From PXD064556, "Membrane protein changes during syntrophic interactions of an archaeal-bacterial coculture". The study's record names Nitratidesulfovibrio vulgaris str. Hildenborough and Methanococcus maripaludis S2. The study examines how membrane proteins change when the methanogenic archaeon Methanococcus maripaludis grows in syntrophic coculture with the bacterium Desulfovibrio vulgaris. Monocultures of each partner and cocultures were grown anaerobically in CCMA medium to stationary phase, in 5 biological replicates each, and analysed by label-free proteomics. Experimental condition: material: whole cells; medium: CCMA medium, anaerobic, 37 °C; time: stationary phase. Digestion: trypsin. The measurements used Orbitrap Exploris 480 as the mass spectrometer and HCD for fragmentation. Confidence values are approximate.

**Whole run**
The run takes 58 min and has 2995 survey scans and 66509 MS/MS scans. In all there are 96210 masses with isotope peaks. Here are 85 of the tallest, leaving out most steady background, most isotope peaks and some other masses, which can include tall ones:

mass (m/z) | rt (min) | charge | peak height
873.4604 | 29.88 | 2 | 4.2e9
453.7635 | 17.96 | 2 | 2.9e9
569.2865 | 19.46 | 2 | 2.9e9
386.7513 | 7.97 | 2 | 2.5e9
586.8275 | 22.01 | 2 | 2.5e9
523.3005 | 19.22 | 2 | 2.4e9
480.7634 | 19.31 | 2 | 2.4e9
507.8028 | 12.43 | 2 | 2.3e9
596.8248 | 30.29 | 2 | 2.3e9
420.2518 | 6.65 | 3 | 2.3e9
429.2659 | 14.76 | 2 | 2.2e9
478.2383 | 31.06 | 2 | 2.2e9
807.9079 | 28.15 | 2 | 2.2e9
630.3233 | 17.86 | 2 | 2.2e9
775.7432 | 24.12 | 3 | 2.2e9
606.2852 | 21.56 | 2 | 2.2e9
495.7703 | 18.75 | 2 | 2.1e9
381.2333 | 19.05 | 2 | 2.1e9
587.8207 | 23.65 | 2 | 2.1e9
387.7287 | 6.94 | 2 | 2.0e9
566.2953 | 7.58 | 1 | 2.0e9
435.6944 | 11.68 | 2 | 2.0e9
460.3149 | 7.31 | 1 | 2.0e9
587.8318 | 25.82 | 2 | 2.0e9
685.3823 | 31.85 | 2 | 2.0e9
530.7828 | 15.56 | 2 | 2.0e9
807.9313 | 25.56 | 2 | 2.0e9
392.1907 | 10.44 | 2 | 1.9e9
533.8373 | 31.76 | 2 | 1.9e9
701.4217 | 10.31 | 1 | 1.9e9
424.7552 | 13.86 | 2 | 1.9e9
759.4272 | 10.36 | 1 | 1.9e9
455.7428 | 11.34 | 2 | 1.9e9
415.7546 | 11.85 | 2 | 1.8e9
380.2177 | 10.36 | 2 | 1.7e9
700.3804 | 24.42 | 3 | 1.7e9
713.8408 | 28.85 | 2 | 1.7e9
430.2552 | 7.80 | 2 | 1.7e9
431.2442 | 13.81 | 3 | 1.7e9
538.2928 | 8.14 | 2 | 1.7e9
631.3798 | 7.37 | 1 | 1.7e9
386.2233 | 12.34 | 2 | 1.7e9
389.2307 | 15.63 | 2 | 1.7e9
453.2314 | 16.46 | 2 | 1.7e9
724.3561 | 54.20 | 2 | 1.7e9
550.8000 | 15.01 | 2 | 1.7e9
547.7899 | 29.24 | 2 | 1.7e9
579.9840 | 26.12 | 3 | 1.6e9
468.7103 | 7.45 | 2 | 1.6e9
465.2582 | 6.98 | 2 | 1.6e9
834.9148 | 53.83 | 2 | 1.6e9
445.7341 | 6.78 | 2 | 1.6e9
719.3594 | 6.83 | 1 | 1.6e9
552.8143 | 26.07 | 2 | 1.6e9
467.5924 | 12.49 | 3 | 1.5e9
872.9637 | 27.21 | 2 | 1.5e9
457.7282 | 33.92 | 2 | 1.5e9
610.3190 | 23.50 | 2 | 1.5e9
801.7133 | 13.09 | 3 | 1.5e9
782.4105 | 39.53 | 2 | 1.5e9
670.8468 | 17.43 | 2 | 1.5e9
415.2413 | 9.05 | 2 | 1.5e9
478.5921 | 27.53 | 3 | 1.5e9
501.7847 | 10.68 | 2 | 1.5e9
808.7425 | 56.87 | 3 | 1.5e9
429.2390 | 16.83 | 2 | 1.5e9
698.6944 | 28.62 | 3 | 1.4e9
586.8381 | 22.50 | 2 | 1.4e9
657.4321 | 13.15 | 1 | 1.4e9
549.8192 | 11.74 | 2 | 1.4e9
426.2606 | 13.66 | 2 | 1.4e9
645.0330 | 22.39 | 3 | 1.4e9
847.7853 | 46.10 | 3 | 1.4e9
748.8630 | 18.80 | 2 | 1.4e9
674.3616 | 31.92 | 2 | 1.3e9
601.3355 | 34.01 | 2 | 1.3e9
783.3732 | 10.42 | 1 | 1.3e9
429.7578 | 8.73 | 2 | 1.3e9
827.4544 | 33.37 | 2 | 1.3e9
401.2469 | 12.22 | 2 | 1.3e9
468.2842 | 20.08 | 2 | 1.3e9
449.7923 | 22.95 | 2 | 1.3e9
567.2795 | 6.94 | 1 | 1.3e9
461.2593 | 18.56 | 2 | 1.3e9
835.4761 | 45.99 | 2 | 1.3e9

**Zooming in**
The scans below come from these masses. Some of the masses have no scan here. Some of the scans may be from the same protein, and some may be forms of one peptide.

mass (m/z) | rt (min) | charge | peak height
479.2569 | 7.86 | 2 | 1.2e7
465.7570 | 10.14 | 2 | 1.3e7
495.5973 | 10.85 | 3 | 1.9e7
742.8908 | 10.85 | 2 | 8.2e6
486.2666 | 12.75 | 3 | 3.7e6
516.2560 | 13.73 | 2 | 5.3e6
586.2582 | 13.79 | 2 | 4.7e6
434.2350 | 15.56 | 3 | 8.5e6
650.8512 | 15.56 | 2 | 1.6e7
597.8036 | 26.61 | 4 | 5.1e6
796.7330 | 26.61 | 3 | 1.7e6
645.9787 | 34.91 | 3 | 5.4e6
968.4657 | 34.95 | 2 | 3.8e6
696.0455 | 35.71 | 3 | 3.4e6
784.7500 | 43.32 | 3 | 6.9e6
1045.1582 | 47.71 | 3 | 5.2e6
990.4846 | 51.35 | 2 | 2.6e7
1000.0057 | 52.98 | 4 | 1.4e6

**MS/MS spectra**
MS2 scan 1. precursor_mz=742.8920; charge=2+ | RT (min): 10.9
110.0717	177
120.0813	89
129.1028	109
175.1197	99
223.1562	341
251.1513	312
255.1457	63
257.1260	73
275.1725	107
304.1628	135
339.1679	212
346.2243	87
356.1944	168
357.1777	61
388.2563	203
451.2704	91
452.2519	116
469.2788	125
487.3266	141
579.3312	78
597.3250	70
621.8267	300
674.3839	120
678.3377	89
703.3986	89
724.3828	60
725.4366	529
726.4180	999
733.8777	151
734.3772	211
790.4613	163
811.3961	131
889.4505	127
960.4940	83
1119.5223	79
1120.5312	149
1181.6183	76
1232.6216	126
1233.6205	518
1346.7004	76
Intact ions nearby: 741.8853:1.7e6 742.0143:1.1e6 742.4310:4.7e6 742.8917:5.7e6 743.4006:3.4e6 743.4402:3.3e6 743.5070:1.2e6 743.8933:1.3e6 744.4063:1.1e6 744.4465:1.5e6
Match: IEERAPDIKEER (0.90)
From: YicC family protein (DVU_0898, Q72DN1, Nitratidesulfovibrio vulgaris)
Peak annotations: 175.1197 (y1), 304.1628 (y2), 621.8267 (y10^2), 674.3839 (y5), 733.8777 (precursor-18^2), 734.3772 (precursor-17^2), 811.3961 (b7), 1181.6183 (b10)

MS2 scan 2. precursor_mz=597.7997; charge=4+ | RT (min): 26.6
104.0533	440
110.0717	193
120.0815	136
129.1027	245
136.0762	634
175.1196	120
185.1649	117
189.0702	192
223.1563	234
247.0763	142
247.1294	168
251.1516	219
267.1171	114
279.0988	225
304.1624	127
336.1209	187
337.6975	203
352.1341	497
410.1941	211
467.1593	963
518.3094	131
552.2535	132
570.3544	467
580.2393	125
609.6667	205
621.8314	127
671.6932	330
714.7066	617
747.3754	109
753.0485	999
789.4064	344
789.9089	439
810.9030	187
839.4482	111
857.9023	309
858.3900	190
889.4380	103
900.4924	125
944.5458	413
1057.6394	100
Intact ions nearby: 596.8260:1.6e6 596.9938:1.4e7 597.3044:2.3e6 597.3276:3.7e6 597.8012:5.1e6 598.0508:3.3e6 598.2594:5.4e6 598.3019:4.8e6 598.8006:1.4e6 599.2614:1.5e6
Relative to scan 1, the neutral mass is about 903.40 Da heavier. Shared peaks include scan 1's y1, y2 and y10^2.
Match: MDEWVSRIEERAPDIKEER (0.99)
From: YicC family protein (DVU_0898, Q72DN1, Nitratidesulfovibrio vulgaris)
Peak annotations: 104.0533 (imm. M), 175.1196 (y1), 247.0763 (b2), 304.1624 (y2), 337.6975 (y5^2), 609.6667 (y15^3), 621.8314 (y10^2), 671.6932 (y16^3), 714.7066 (y17^3), 753.0485 (y18^3), 857.9023 (b14^2)

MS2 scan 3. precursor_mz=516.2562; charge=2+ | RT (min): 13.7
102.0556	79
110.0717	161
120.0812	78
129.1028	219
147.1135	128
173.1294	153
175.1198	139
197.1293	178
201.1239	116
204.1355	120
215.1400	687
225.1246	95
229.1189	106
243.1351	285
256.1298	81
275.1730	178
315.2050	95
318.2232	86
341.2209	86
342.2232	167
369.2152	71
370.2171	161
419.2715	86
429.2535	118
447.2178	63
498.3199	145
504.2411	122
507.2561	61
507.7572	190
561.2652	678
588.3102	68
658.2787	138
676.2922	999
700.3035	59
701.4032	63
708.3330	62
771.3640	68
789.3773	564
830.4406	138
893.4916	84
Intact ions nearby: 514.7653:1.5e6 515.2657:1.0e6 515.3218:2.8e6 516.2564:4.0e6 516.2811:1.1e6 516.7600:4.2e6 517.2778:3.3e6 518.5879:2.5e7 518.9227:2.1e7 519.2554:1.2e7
Match: ELLDGGGDAGK (0.99)
From: YicC family protein (DVU_0898, Q72DN1, Nitratidesulfovibrio vulgaris)
Peak annotations: 102.0556 (a1), 129.1028 (y1-18), 147.1135 (y1), 201.1239 (int(LD-28)), 204.1355 (y2), 215.1400 (a2), 225.1246 (b2-18), 229.1189 (int(LD)), 243.1351 (b2), 275.1730 (y3), 447.2178 (y5), 504.2411 (y6), 507.2561 (precursor-18^2), 561.2652 (y7), 658.2787 (y8-18), 676.2922 (y8), 771.3640 (y9-18), 789.3773 (y9)

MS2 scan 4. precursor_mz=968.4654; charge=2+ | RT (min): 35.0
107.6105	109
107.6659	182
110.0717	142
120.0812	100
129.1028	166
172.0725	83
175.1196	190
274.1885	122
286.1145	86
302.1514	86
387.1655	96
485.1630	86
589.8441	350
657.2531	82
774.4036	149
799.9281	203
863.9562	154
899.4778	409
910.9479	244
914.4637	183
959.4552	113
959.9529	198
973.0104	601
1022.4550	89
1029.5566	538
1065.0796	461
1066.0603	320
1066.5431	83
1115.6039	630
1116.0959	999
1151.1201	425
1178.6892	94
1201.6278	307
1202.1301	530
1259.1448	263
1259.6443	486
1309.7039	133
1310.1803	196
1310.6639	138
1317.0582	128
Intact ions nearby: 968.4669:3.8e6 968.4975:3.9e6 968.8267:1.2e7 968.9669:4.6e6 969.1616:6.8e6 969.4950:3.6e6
Match: DRLSEALEGMGSSLEEGR (0.60)
From: YicC family protein (DVU_0898, Q72DN1, Nitratidesulfovibrio vulgaris), if the peptide is right
Peak annotations: 175.1196 (y1), 910.9479 (y17^2), 914.4637 (b8), 959.4552 (precursor-18^2), 959.9529 (precursor-17^2), 1022.4550 (y10)

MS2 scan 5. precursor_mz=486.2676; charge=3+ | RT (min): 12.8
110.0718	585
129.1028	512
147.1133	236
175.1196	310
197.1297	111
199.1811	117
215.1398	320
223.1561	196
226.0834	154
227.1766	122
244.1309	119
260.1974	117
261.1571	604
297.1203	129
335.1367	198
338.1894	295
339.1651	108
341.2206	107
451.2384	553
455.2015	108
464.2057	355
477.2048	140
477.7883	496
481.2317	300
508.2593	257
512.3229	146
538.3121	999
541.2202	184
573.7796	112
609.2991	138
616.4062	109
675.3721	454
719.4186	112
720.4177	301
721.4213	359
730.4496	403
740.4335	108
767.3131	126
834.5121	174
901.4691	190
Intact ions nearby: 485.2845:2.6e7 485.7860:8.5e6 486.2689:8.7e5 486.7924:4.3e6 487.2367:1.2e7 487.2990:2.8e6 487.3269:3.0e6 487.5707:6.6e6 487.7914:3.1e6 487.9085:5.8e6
Match: LRELLDGGGDAGKR (0.60)
From: YicC family protein (DVU_0898, Q72DN1, Nitratidesulfovibrio vulgaris), if the peptide is right
Peak annotations: 175.1196 (y1), 512.3229 (b4), 740.4335 (b6)

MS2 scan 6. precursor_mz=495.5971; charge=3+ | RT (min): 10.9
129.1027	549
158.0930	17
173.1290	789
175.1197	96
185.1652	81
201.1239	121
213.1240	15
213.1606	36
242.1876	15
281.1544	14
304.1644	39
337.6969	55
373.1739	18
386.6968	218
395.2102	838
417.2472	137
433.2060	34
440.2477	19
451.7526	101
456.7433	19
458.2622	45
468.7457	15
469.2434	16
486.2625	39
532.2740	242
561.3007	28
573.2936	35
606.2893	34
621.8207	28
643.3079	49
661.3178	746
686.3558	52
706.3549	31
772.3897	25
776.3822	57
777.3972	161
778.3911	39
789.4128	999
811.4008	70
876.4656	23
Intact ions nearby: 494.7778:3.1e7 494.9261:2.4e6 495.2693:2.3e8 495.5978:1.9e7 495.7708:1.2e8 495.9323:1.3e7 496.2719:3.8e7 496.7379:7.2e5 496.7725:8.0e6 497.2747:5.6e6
The same neutral mass as scan 1, in a different charge state and at about the same time. Recurring here: scan 1's b7, y1 and y2.
Match: IEERAPDIKEER (0.99)
From: YicC family protein (DVU_0898, Q72DN1, Nitratidesulfovibrio vulgaris)
Peak annotations: 158.0930 (y1-17), 175.1197 (y1), 242.1876 (int(IK)), 281.1544 (y4^2), 304.1644 (y2), 337.6969 (y5^2), 386.6968 (y6-17^2), 395.2102 (y6^2), 433.2060 (y3), 561.3007 (y4), 686.3558 (y11^2), 772.3897 (y6-17), 789.4128 (y6), 811.4008 (b7)
Probably mixed in: SIKEDIER/2 at m/z 495.27, with 201.1239 (b2), 417.2472 (y3), 458.2622 (b4), 532.2740 (y4), 573.2936 (b5), 661.3178 (y5)

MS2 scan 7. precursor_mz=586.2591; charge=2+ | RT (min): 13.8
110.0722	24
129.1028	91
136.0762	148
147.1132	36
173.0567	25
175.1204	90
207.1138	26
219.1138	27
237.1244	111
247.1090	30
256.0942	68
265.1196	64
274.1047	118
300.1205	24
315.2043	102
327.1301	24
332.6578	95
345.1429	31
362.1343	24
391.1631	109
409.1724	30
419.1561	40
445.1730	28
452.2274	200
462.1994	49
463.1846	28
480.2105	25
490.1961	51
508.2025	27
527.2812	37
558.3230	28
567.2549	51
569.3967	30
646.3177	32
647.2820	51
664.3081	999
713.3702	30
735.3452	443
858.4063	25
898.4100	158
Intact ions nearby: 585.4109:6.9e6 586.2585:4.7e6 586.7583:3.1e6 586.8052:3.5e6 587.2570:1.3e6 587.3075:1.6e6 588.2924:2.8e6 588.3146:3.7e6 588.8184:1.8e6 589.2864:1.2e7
Match: GDTYAPDYNR (0.99)
From: YicC family protein (DVU_0898, Q72DN1, Nitratidesulfovibrio vulgaris)
Peak annotations: 136.0762 (imm. Y), 173.0567 (b2), 175.1204 (y1), 237.1244 (int(TY-28)), 247.1090 (int(TY-18)), 256.0942 (b3-18), 265.1196 (int(TY)), 274.1047 (b3), 332.6578 (y5^2), 419.1561 (b4-18), 452.2274 (y3), 480.2105 (a5), 490.1961 (b5-18), 508.2025 (b5), 567.2549 (y4), 647.2820 (y5-17), 664.3081 (y5), 735.3452 (y6), 898.4100 (y7)
Probably mixed in: TTEKWPDPAK/2 at m/z 586.81, with 147.1132 (y1), 315.2043 (y3), 527.2812 (y5), 713.3702 (y6), 858.4063 (b7)

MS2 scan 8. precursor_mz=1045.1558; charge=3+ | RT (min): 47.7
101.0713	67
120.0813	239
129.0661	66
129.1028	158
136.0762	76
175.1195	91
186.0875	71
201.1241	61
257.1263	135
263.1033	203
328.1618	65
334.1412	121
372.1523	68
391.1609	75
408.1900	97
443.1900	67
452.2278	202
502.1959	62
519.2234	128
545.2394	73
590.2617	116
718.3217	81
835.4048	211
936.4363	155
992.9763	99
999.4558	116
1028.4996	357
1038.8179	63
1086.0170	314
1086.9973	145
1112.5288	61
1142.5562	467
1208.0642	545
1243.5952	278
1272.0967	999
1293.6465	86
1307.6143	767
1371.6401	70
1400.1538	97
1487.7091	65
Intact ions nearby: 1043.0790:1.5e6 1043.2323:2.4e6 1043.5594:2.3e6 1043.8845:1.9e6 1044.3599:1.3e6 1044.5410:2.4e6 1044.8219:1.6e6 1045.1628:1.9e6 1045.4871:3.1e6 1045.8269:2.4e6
Match: FDAGQAGAMLDALSDLAASRGDTYAPDYNR via the M+1 peak (0.99)
From: YicC family protein (DVU_0898, Q72DN1, Nitratidesulfovibrio vulgaris)
Peak annotations: 101.0713 (imm. Q), 120.0813 (imm. F), 129.0661 (int(AG)), 136.0762 (imm. Y), 175.1195 (y1), 186.0875 (int(GQ)), 201.1241 (int(LS)), 257.1263 (int(AGQ)), 263.1033 (b2), 328.1618 (int(AGQA)), 334.1412 (b3), 372.1523 (int(DAGQ)), 391.1609 (b4), 452.2278 (y3), 502.1959 (b5-17), 519.2234 (b5), 590.2617 (b6), 718.3217 (b8), 835.4048 (y15^2), 936.4363 (y17^2), 992.9763 (y18^2), 999.4558 (y8), 1028.4996 (y19^2), 1038.8179 (precursor-18^3), 1086.0170 (y20^2), 1142.5562 (y21^2), 1208.0642 (y22^2), 1243.5952 (y23^2), 1272.0967 (y24^2), 1307.6143 (y25^2), 1371.6401 (y26^2), 1400.1538 (y27^2)

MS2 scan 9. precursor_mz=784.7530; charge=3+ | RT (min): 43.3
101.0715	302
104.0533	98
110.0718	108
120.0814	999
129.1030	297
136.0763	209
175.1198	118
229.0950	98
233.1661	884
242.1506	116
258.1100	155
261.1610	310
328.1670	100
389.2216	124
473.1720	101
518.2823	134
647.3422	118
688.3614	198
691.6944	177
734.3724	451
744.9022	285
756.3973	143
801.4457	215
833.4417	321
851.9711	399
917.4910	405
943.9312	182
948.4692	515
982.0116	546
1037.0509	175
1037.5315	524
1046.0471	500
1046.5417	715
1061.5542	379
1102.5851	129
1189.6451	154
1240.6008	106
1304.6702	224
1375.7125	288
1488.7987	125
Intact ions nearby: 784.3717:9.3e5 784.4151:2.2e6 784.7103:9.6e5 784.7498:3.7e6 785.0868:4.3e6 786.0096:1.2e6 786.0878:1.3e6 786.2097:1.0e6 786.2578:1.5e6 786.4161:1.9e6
Match: FLQEMTLLADKLDVSEELTR via the M+1 peak (0.99)
From: YicC family protein (DVU_0898, Q72DN1, Nitratidesulfovibrio vulgaris)
Peak annotations: 101.0715 (imm. Q), 104.0533 (imm. M), 120.0814 (imm. F), 175.1198 (y1), 233.1661 (a2), 242.1506 (int(LQ)), 258.1100 (int(QE)), 261.1610 (b2), 389.2216 (b3), 647.3422 (y5), 688.3614 (y12^2), 734.3724 (y6), 744.9022 (y13^2), 801.4457 (y14^2), 833.4417 (y7), 851.9711 (y15^2), 917.4910 (y16^2), 948.4692 (y8), 982.0116 (y17^2), 1037.5315 (y18-17^2), 1046.0471 (y18^2), 1046.5417 (y18^2 iso1), 1061.5542 (y9), 1102.5851 (y19^2), 1189.6451 (y10), 1304.6702 (y11), 1375.7125 (y12), 1488.7987 (y13)

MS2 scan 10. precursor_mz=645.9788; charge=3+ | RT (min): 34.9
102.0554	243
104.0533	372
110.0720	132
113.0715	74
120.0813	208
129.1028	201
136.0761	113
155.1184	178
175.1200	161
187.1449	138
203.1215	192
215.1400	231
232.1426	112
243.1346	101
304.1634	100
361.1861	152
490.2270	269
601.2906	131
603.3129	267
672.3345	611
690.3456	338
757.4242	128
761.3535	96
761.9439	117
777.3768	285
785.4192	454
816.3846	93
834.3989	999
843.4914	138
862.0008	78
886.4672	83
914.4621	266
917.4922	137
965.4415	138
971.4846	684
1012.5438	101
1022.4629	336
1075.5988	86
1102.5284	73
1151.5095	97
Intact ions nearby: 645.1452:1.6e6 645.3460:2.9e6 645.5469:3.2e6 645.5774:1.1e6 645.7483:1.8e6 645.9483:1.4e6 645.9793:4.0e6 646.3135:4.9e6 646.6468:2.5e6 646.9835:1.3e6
Match: DRLSEALEGMGSSLEEGR (0.99)
From: YicC family protein (DVU_0898, Q72DN1, Nitratidesulfovibrio vulgaris)
Peak annotations: 102.0554 (imm. E), 104.0533 (imm. M), 175.1200 (y1), 215.1400 (int(LE-28)), 232.1426 (y2), 243.1346 (int(LE)), 361.1861 (y3), 490.2270 (y4), 603.3129 (y5), 672.3345 (b6), 690.3456 (y6), 757.4242 (a7), 777.3768 (y7), 785.4192 (b7), 816.3846 (y8-18), 834.3989 (y8), 886.4672 (a8), 914.4621 (b8), 965.4415 (y9), 971.4846 (b9), 1022.4629 (y10), 1102.5284 (b10), 1151.5095 (y11)

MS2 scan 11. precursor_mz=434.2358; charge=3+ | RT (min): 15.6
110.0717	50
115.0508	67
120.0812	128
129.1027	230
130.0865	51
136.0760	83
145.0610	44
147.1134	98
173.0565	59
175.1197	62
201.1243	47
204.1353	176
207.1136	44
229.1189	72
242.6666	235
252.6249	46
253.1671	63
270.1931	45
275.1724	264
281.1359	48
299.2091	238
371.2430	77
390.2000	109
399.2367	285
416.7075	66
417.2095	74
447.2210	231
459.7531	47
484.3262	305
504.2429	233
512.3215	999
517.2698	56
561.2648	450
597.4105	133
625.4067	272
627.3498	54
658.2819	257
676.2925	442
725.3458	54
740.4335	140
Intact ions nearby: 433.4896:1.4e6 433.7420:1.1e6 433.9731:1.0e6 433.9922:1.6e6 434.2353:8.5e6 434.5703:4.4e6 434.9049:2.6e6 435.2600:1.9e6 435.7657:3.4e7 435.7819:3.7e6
Against scan 3, the neutral mass is about 269.19 Da heavier. The peaks in common include scan 3's y1, y2, y3, y5, y6, y7 and y8. Shifted by that mass: that scan's b2 to 512.3215 (b4 here).
Match: LRELLDGGGDAGK (0.99)
From: YicC family protein (DVU_0898, Q72DN1, Nitratidesulfovibrio vulgaris)
Peak annotations: 115.0508 (int(GG)), 129.1027 (y1-18), 130.0865 (y1-17), 145.0610 (int(DG-28)), 147.1134 (y1), 173.0565 (int(DG)), 201.1243 (int(LD-28)), 204.1353 (y2), 229.1189 (int(LD)), 252.6249 (y6^2), 253.1671 (b2-17), 270.1931 (b2), 275.1724 (y3), 281.1359 (y7^2), 371.2430 (a3), 390.2000 (y4), 399.2367 (b3), 447.2210 (y5), 484.3262 (a4), 504.2429 (y6), 512.3215 (b4), 561.2648 (y7), 597.4105 (a5), 625.4067 (b5), 658.2819 (y8-18), 676.2925 (y8), 740.4335 (b6)

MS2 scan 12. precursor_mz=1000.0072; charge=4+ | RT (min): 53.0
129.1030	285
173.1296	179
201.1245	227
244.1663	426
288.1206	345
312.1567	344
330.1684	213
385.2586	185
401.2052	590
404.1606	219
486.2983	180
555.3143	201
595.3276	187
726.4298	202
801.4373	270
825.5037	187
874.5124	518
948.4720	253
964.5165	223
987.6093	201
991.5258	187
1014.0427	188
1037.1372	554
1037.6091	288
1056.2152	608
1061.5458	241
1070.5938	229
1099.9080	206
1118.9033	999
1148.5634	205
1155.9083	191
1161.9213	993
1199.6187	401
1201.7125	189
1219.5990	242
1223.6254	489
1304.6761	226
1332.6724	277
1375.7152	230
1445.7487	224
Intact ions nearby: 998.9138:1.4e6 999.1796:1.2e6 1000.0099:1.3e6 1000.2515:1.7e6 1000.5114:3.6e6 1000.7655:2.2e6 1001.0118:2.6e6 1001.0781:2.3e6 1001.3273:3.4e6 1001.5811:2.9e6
Match: LSEALEGMGSSLEEGRFLQEMTLLADKLDVSEELTR (0.90)
From: YicC family protein (DVU_0898, Q72DN1, Nitratidesulfovibrio vulgaris)
Peak annotations: 173.1296 (a2), 201.1245 (b2), 288.1206 (int(SEA)), 312.1567 (b3-18), 330.1684 (b3), 401.2052 (b4), 595.3276 (y10^2), 801.4373 (y14^2), 948.4720 (y8), 1056.2152 (y28^3), 1061.5458 (y9), 1099.9080 (y29^3), 1118.9033 (y30^3), 1161.9213 (y31^3), 1199.6187 (y32^3), 1304.6761 (y11), 1375.7152 (y12)

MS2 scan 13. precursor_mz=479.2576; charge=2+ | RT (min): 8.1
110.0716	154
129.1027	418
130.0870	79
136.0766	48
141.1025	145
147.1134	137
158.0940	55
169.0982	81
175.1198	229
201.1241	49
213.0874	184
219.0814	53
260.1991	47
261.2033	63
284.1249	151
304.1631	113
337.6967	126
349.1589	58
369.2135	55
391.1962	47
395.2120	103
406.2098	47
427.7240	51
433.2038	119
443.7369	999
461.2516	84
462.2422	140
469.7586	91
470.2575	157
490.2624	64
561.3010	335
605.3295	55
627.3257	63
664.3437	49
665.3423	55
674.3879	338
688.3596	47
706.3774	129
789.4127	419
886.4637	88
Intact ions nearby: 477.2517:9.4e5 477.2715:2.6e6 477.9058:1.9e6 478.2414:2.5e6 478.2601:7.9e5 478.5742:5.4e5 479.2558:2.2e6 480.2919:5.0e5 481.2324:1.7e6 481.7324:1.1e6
Against scan 1, this peptide measures about 527.27 Da lighter. The peaks in common include scan 1's y1, y2 and y5. Moved by the same mass: scan 1's b7 to 284.1249 (b3 here).
Match: APDIKEER (0.99)
From: YicC family protein (DVU_0898, Q72DN1, Nitratidesulfovibrio vulgaris)
Peak annotations: 141.1025 (a2), 158.0940 (y1-17), 169.0982 (b2), 175.1198 (y1), 213.0874 (int(PD)), 284.1249 (b3), 304.1631 (y2), 337.6967 (y5^2), 395.2120 (y6^2), 433.2038 (y3), 443.7369 (y7^2), 561.3010 (y4), 674.3879 (y5), 789.4127 (y6), 886.4637 (y7)

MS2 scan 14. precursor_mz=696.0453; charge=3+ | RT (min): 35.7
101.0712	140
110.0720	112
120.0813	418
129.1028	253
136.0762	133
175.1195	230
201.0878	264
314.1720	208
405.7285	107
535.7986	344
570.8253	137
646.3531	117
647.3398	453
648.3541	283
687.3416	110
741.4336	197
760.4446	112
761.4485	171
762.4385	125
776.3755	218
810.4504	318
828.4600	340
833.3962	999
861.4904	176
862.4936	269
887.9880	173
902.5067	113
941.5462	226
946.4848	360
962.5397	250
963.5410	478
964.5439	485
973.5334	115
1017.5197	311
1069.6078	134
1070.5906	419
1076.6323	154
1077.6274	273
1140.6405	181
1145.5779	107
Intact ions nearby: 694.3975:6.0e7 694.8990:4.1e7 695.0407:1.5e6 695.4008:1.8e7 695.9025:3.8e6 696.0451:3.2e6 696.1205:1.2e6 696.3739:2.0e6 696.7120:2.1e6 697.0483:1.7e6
Match: GRVDVTLSLQALGEGMQGVR (0.90)
From: YicC family protein (DVU_0898, Q72DN1, Nitratidesulfovibrio vulgaris)
Peak annotations: 101.0712 (imm. Q), 175.1195 (y1), 314.1720 (int(VDV)), 405.7285 (b8-18^2), 570.8253 (b11^2), 647.3398 (y6), 741.4336 (b7), 776.3755 (y7), 810.4504 (b8-18), 828.4600 (b8), 833.3962 (y8), 941.5462 (b9), 946.4848 (y9), 1017.5197 (y10), 1069.6078 (b10), 1140.6405 (b11), 1145.5779 (y11)

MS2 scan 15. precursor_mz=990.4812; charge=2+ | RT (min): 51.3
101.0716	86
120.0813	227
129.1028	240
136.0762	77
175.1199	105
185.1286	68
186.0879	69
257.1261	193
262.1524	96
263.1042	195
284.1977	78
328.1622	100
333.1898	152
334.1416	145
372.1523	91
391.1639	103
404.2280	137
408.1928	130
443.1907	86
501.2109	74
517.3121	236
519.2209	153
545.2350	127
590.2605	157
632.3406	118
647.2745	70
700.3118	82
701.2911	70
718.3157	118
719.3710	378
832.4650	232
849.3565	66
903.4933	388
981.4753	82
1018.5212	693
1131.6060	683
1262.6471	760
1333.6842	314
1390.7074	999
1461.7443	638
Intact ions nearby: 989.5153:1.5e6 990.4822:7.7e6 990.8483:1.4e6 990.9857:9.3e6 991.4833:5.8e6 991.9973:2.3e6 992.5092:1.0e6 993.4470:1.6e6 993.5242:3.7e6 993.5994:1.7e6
Match: FDAGQAGAMLDALSDLAASR (0.99)
From: YicC family protein (DVU_0898, Q72DN1, Nitratidesulfovibrio vulgaris)
Peak annotations: 101.0716 (imm. Q), 120.0813 (imm. F), 175.1199 (y1), 185.1286 (int(AL)), 186.0879 (int(GQ)), 257.1261 (int(AGQ)), 262.1524 (y2), 263.1042 (b2), 328.1622 (int(AGQA)), 333.1898 (y3), 334.1416 (b3), 372.1523 (int(DAGQ)), 391.1639 (b4), 404.2280 (y4), 501.2109 (b5-18), 517.3121 (y5), 519.2209 (b5), 590.2605 (b6), 632.3406 (y6), 700.3118 (b8-18), 701.2911 (b8-17), 718.3157 (b8), 719.3710 (y7), 849.3565 (b9), 903.4933 (y9), 981.4753 (precursor-18^2), 1018.5212 (y10), 1131.6060 (y11), 1262.6471 (y12), 1333.6842 (y13), 1390.7074 (y14), 1461.7443 (y15)

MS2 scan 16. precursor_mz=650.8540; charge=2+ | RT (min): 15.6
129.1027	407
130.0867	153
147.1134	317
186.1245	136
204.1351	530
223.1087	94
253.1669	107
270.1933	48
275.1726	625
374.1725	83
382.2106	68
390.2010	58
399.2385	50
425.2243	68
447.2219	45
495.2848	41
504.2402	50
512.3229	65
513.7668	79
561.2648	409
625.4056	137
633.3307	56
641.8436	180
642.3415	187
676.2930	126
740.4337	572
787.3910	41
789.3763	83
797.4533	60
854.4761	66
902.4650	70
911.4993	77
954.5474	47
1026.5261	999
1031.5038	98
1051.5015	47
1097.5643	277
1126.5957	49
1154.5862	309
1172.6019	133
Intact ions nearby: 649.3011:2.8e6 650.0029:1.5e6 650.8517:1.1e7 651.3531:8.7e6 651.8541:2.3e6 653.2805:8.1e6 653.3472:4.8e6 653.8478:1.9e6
Same neutral mass as scan 11, in a different charge state and at about the same time. Recurring here: that scan's y1, y2, y3, y4, y5, y6, y7 and y8.
Match: LRELLDGGGDAGK (0.99)
From: YicC family protein (DVU_0898, Q72DN1, Nitratidesulfovibrio vulgaris)
Peak annotations: 129.1027 (y1-18), 130.0867 (y1-17), 147.1134 (y1), 186.1245 (y2-18), 204.1351 (y2), 253.1669 (b2-17), 270.1933 (b2), 275.1726 (y3), 382.2106 (b3-17), 390.2010 (y4), 399.2385 (b3), 447.2219 (y5), 504.2402 (y6), 512.3229 (b4), 513.7668 (b10^2), 561.2648 (y7), 625.4056 (b5), 641.8436 (precursor-18^2), 642.3415 (precursor-17^2), 676.2930 (y8), 740.4337 (b6), 789.3763 (y9), 797.4533 (b7), 854.4761 (b8), 902.4650 (y10), 911.4993 (b9), 1026.5261 (b10), 1031.5038 (y11), 1097.5643 (b11), 1126.5957 (a12), 1154.5862 (b12)

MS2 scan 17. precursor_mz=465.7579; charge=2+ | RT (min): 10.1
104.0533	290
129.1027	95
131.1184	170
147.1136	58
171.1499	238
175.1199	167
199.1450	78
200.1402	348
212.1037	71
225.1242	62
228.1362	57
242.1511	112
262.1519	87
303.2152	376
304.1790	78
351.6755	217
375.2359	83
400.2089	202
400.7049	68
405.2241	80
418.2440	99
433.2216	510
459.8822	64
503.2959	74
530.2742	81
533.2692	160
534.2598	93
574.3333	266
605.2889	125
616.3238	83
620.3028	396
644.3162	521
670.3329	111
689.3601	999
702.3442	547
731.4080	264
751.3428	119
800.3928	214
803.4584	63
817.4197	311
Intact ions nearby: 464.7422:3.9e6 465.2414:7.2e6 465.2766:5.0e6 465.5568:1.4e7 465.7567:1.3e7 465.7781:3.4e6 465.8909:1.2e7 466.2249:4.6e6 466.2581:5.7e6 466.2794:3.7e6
Match: IQDAQISR (0.99)
From: YicC family protein (DVU_0898, Q72DN1, Nitratidesulfovibrio vulgaris)
Peak annotations: 175.1199 (y1), 225.1242 (b2-17), 242.1511 (b2), 262.1519 (y2), 375.2359 (y3), 400.2089 (y7-18^2), 503.2959 (y4), 574.3333 (y5), 689.3601 (y6), 800.3928 (y7-17), 817.4197 (y7)
Probably mixed in: RFEPNMSDDKR/3 at m/z 465.56, with 303.2152 (y2), 304.1790 (b2), 418.2440 (y3), 433.2216 (b3), 530.2742 (b4), 533.2692 (y4), 620.3028 (y5), 644.3162 (b5), 751.3428 (y6)

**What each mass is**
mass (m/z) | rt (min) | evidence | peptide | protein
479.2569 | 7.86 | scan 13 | APDIKEER | YicC family protein (Q72DN1)
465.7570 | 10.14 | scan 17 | IQDAQISR | YicC family protein (Q72DN1)
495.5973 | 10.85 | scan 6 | IEERAPDIKEER | YicC family protein (Q72DN1)
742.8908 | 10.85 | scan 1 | IEERAPDIKEER | YicC family protein (Q72DN1)
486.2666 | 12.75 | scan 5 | LRELLDGGGDAGKR (uncertain) | YicC family protein (Q72DN1), if the peptide is right
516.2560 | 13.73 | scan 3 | ELLDGGGDAGK | YicC family protein (Q72DN1)
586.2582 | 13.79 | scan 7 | GDTYAPDYNR | YicC family protein (Q72DN1)
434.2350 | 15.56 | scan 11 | LRELLDGGGDAGK | YicC family protein (Q72DN1)
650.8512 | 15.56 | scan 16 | LRELLDGGGDAGK | YicC family protein (Q72DN1)
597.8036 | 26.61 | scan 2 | MDEWVSRIEERAPDIKEER | YicC family protein (Q72DN1)
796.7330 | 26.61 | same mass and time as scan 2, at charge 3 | MDEWVSRIEERAPDIKEER | YicC family protein (Q72DN1)
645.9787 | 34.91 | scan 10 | DRLSEALEGMGSSLEEGR | YicC family protein (Q72DN1)
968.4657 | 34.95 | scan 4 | DRLSEALEGMGSSLEEGR (uncertain) | YicC family protein (Q72DN1), if the peptide is right
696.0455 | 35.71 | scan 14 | GRVDVTLSLQALGEGMQGVR | YicC family protein (Q72DN1)
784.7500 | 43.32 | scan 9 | FLQEMTLLADKLDVSEELTR via the M+1 peak | YicC family protein (Q72DN1)
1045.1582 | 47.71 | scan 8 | FDAGQAGAMLDALSDLAASRGDTYAPDYNR via the M+1 peak | YicC family protein (Q72DN1)
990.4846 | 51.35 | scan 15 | FDAGQAGAMLDALSDLAASR | YicC family protein (Q72DN1)
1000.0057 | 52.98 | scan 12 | LSEALEGMGSSLEEGRFLQEMTLLADKLDVSEELTR | YicC family protein (Q72DN1)

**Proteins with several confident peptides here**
- Scans 1, 2, 3, 6, 7, 8, 9, 10, 11, 12, 13, 14, 15, 16 and 17: 13 peptides of YicC family protein (DVU_0898, Q72DN1, Nitratidesulfovibrio vulgaris). These scans cover residues 60-109, 165-183, 189-226, 234-246 and 266-273 of its 293 residues. Scans 4 and 5 may belong here too.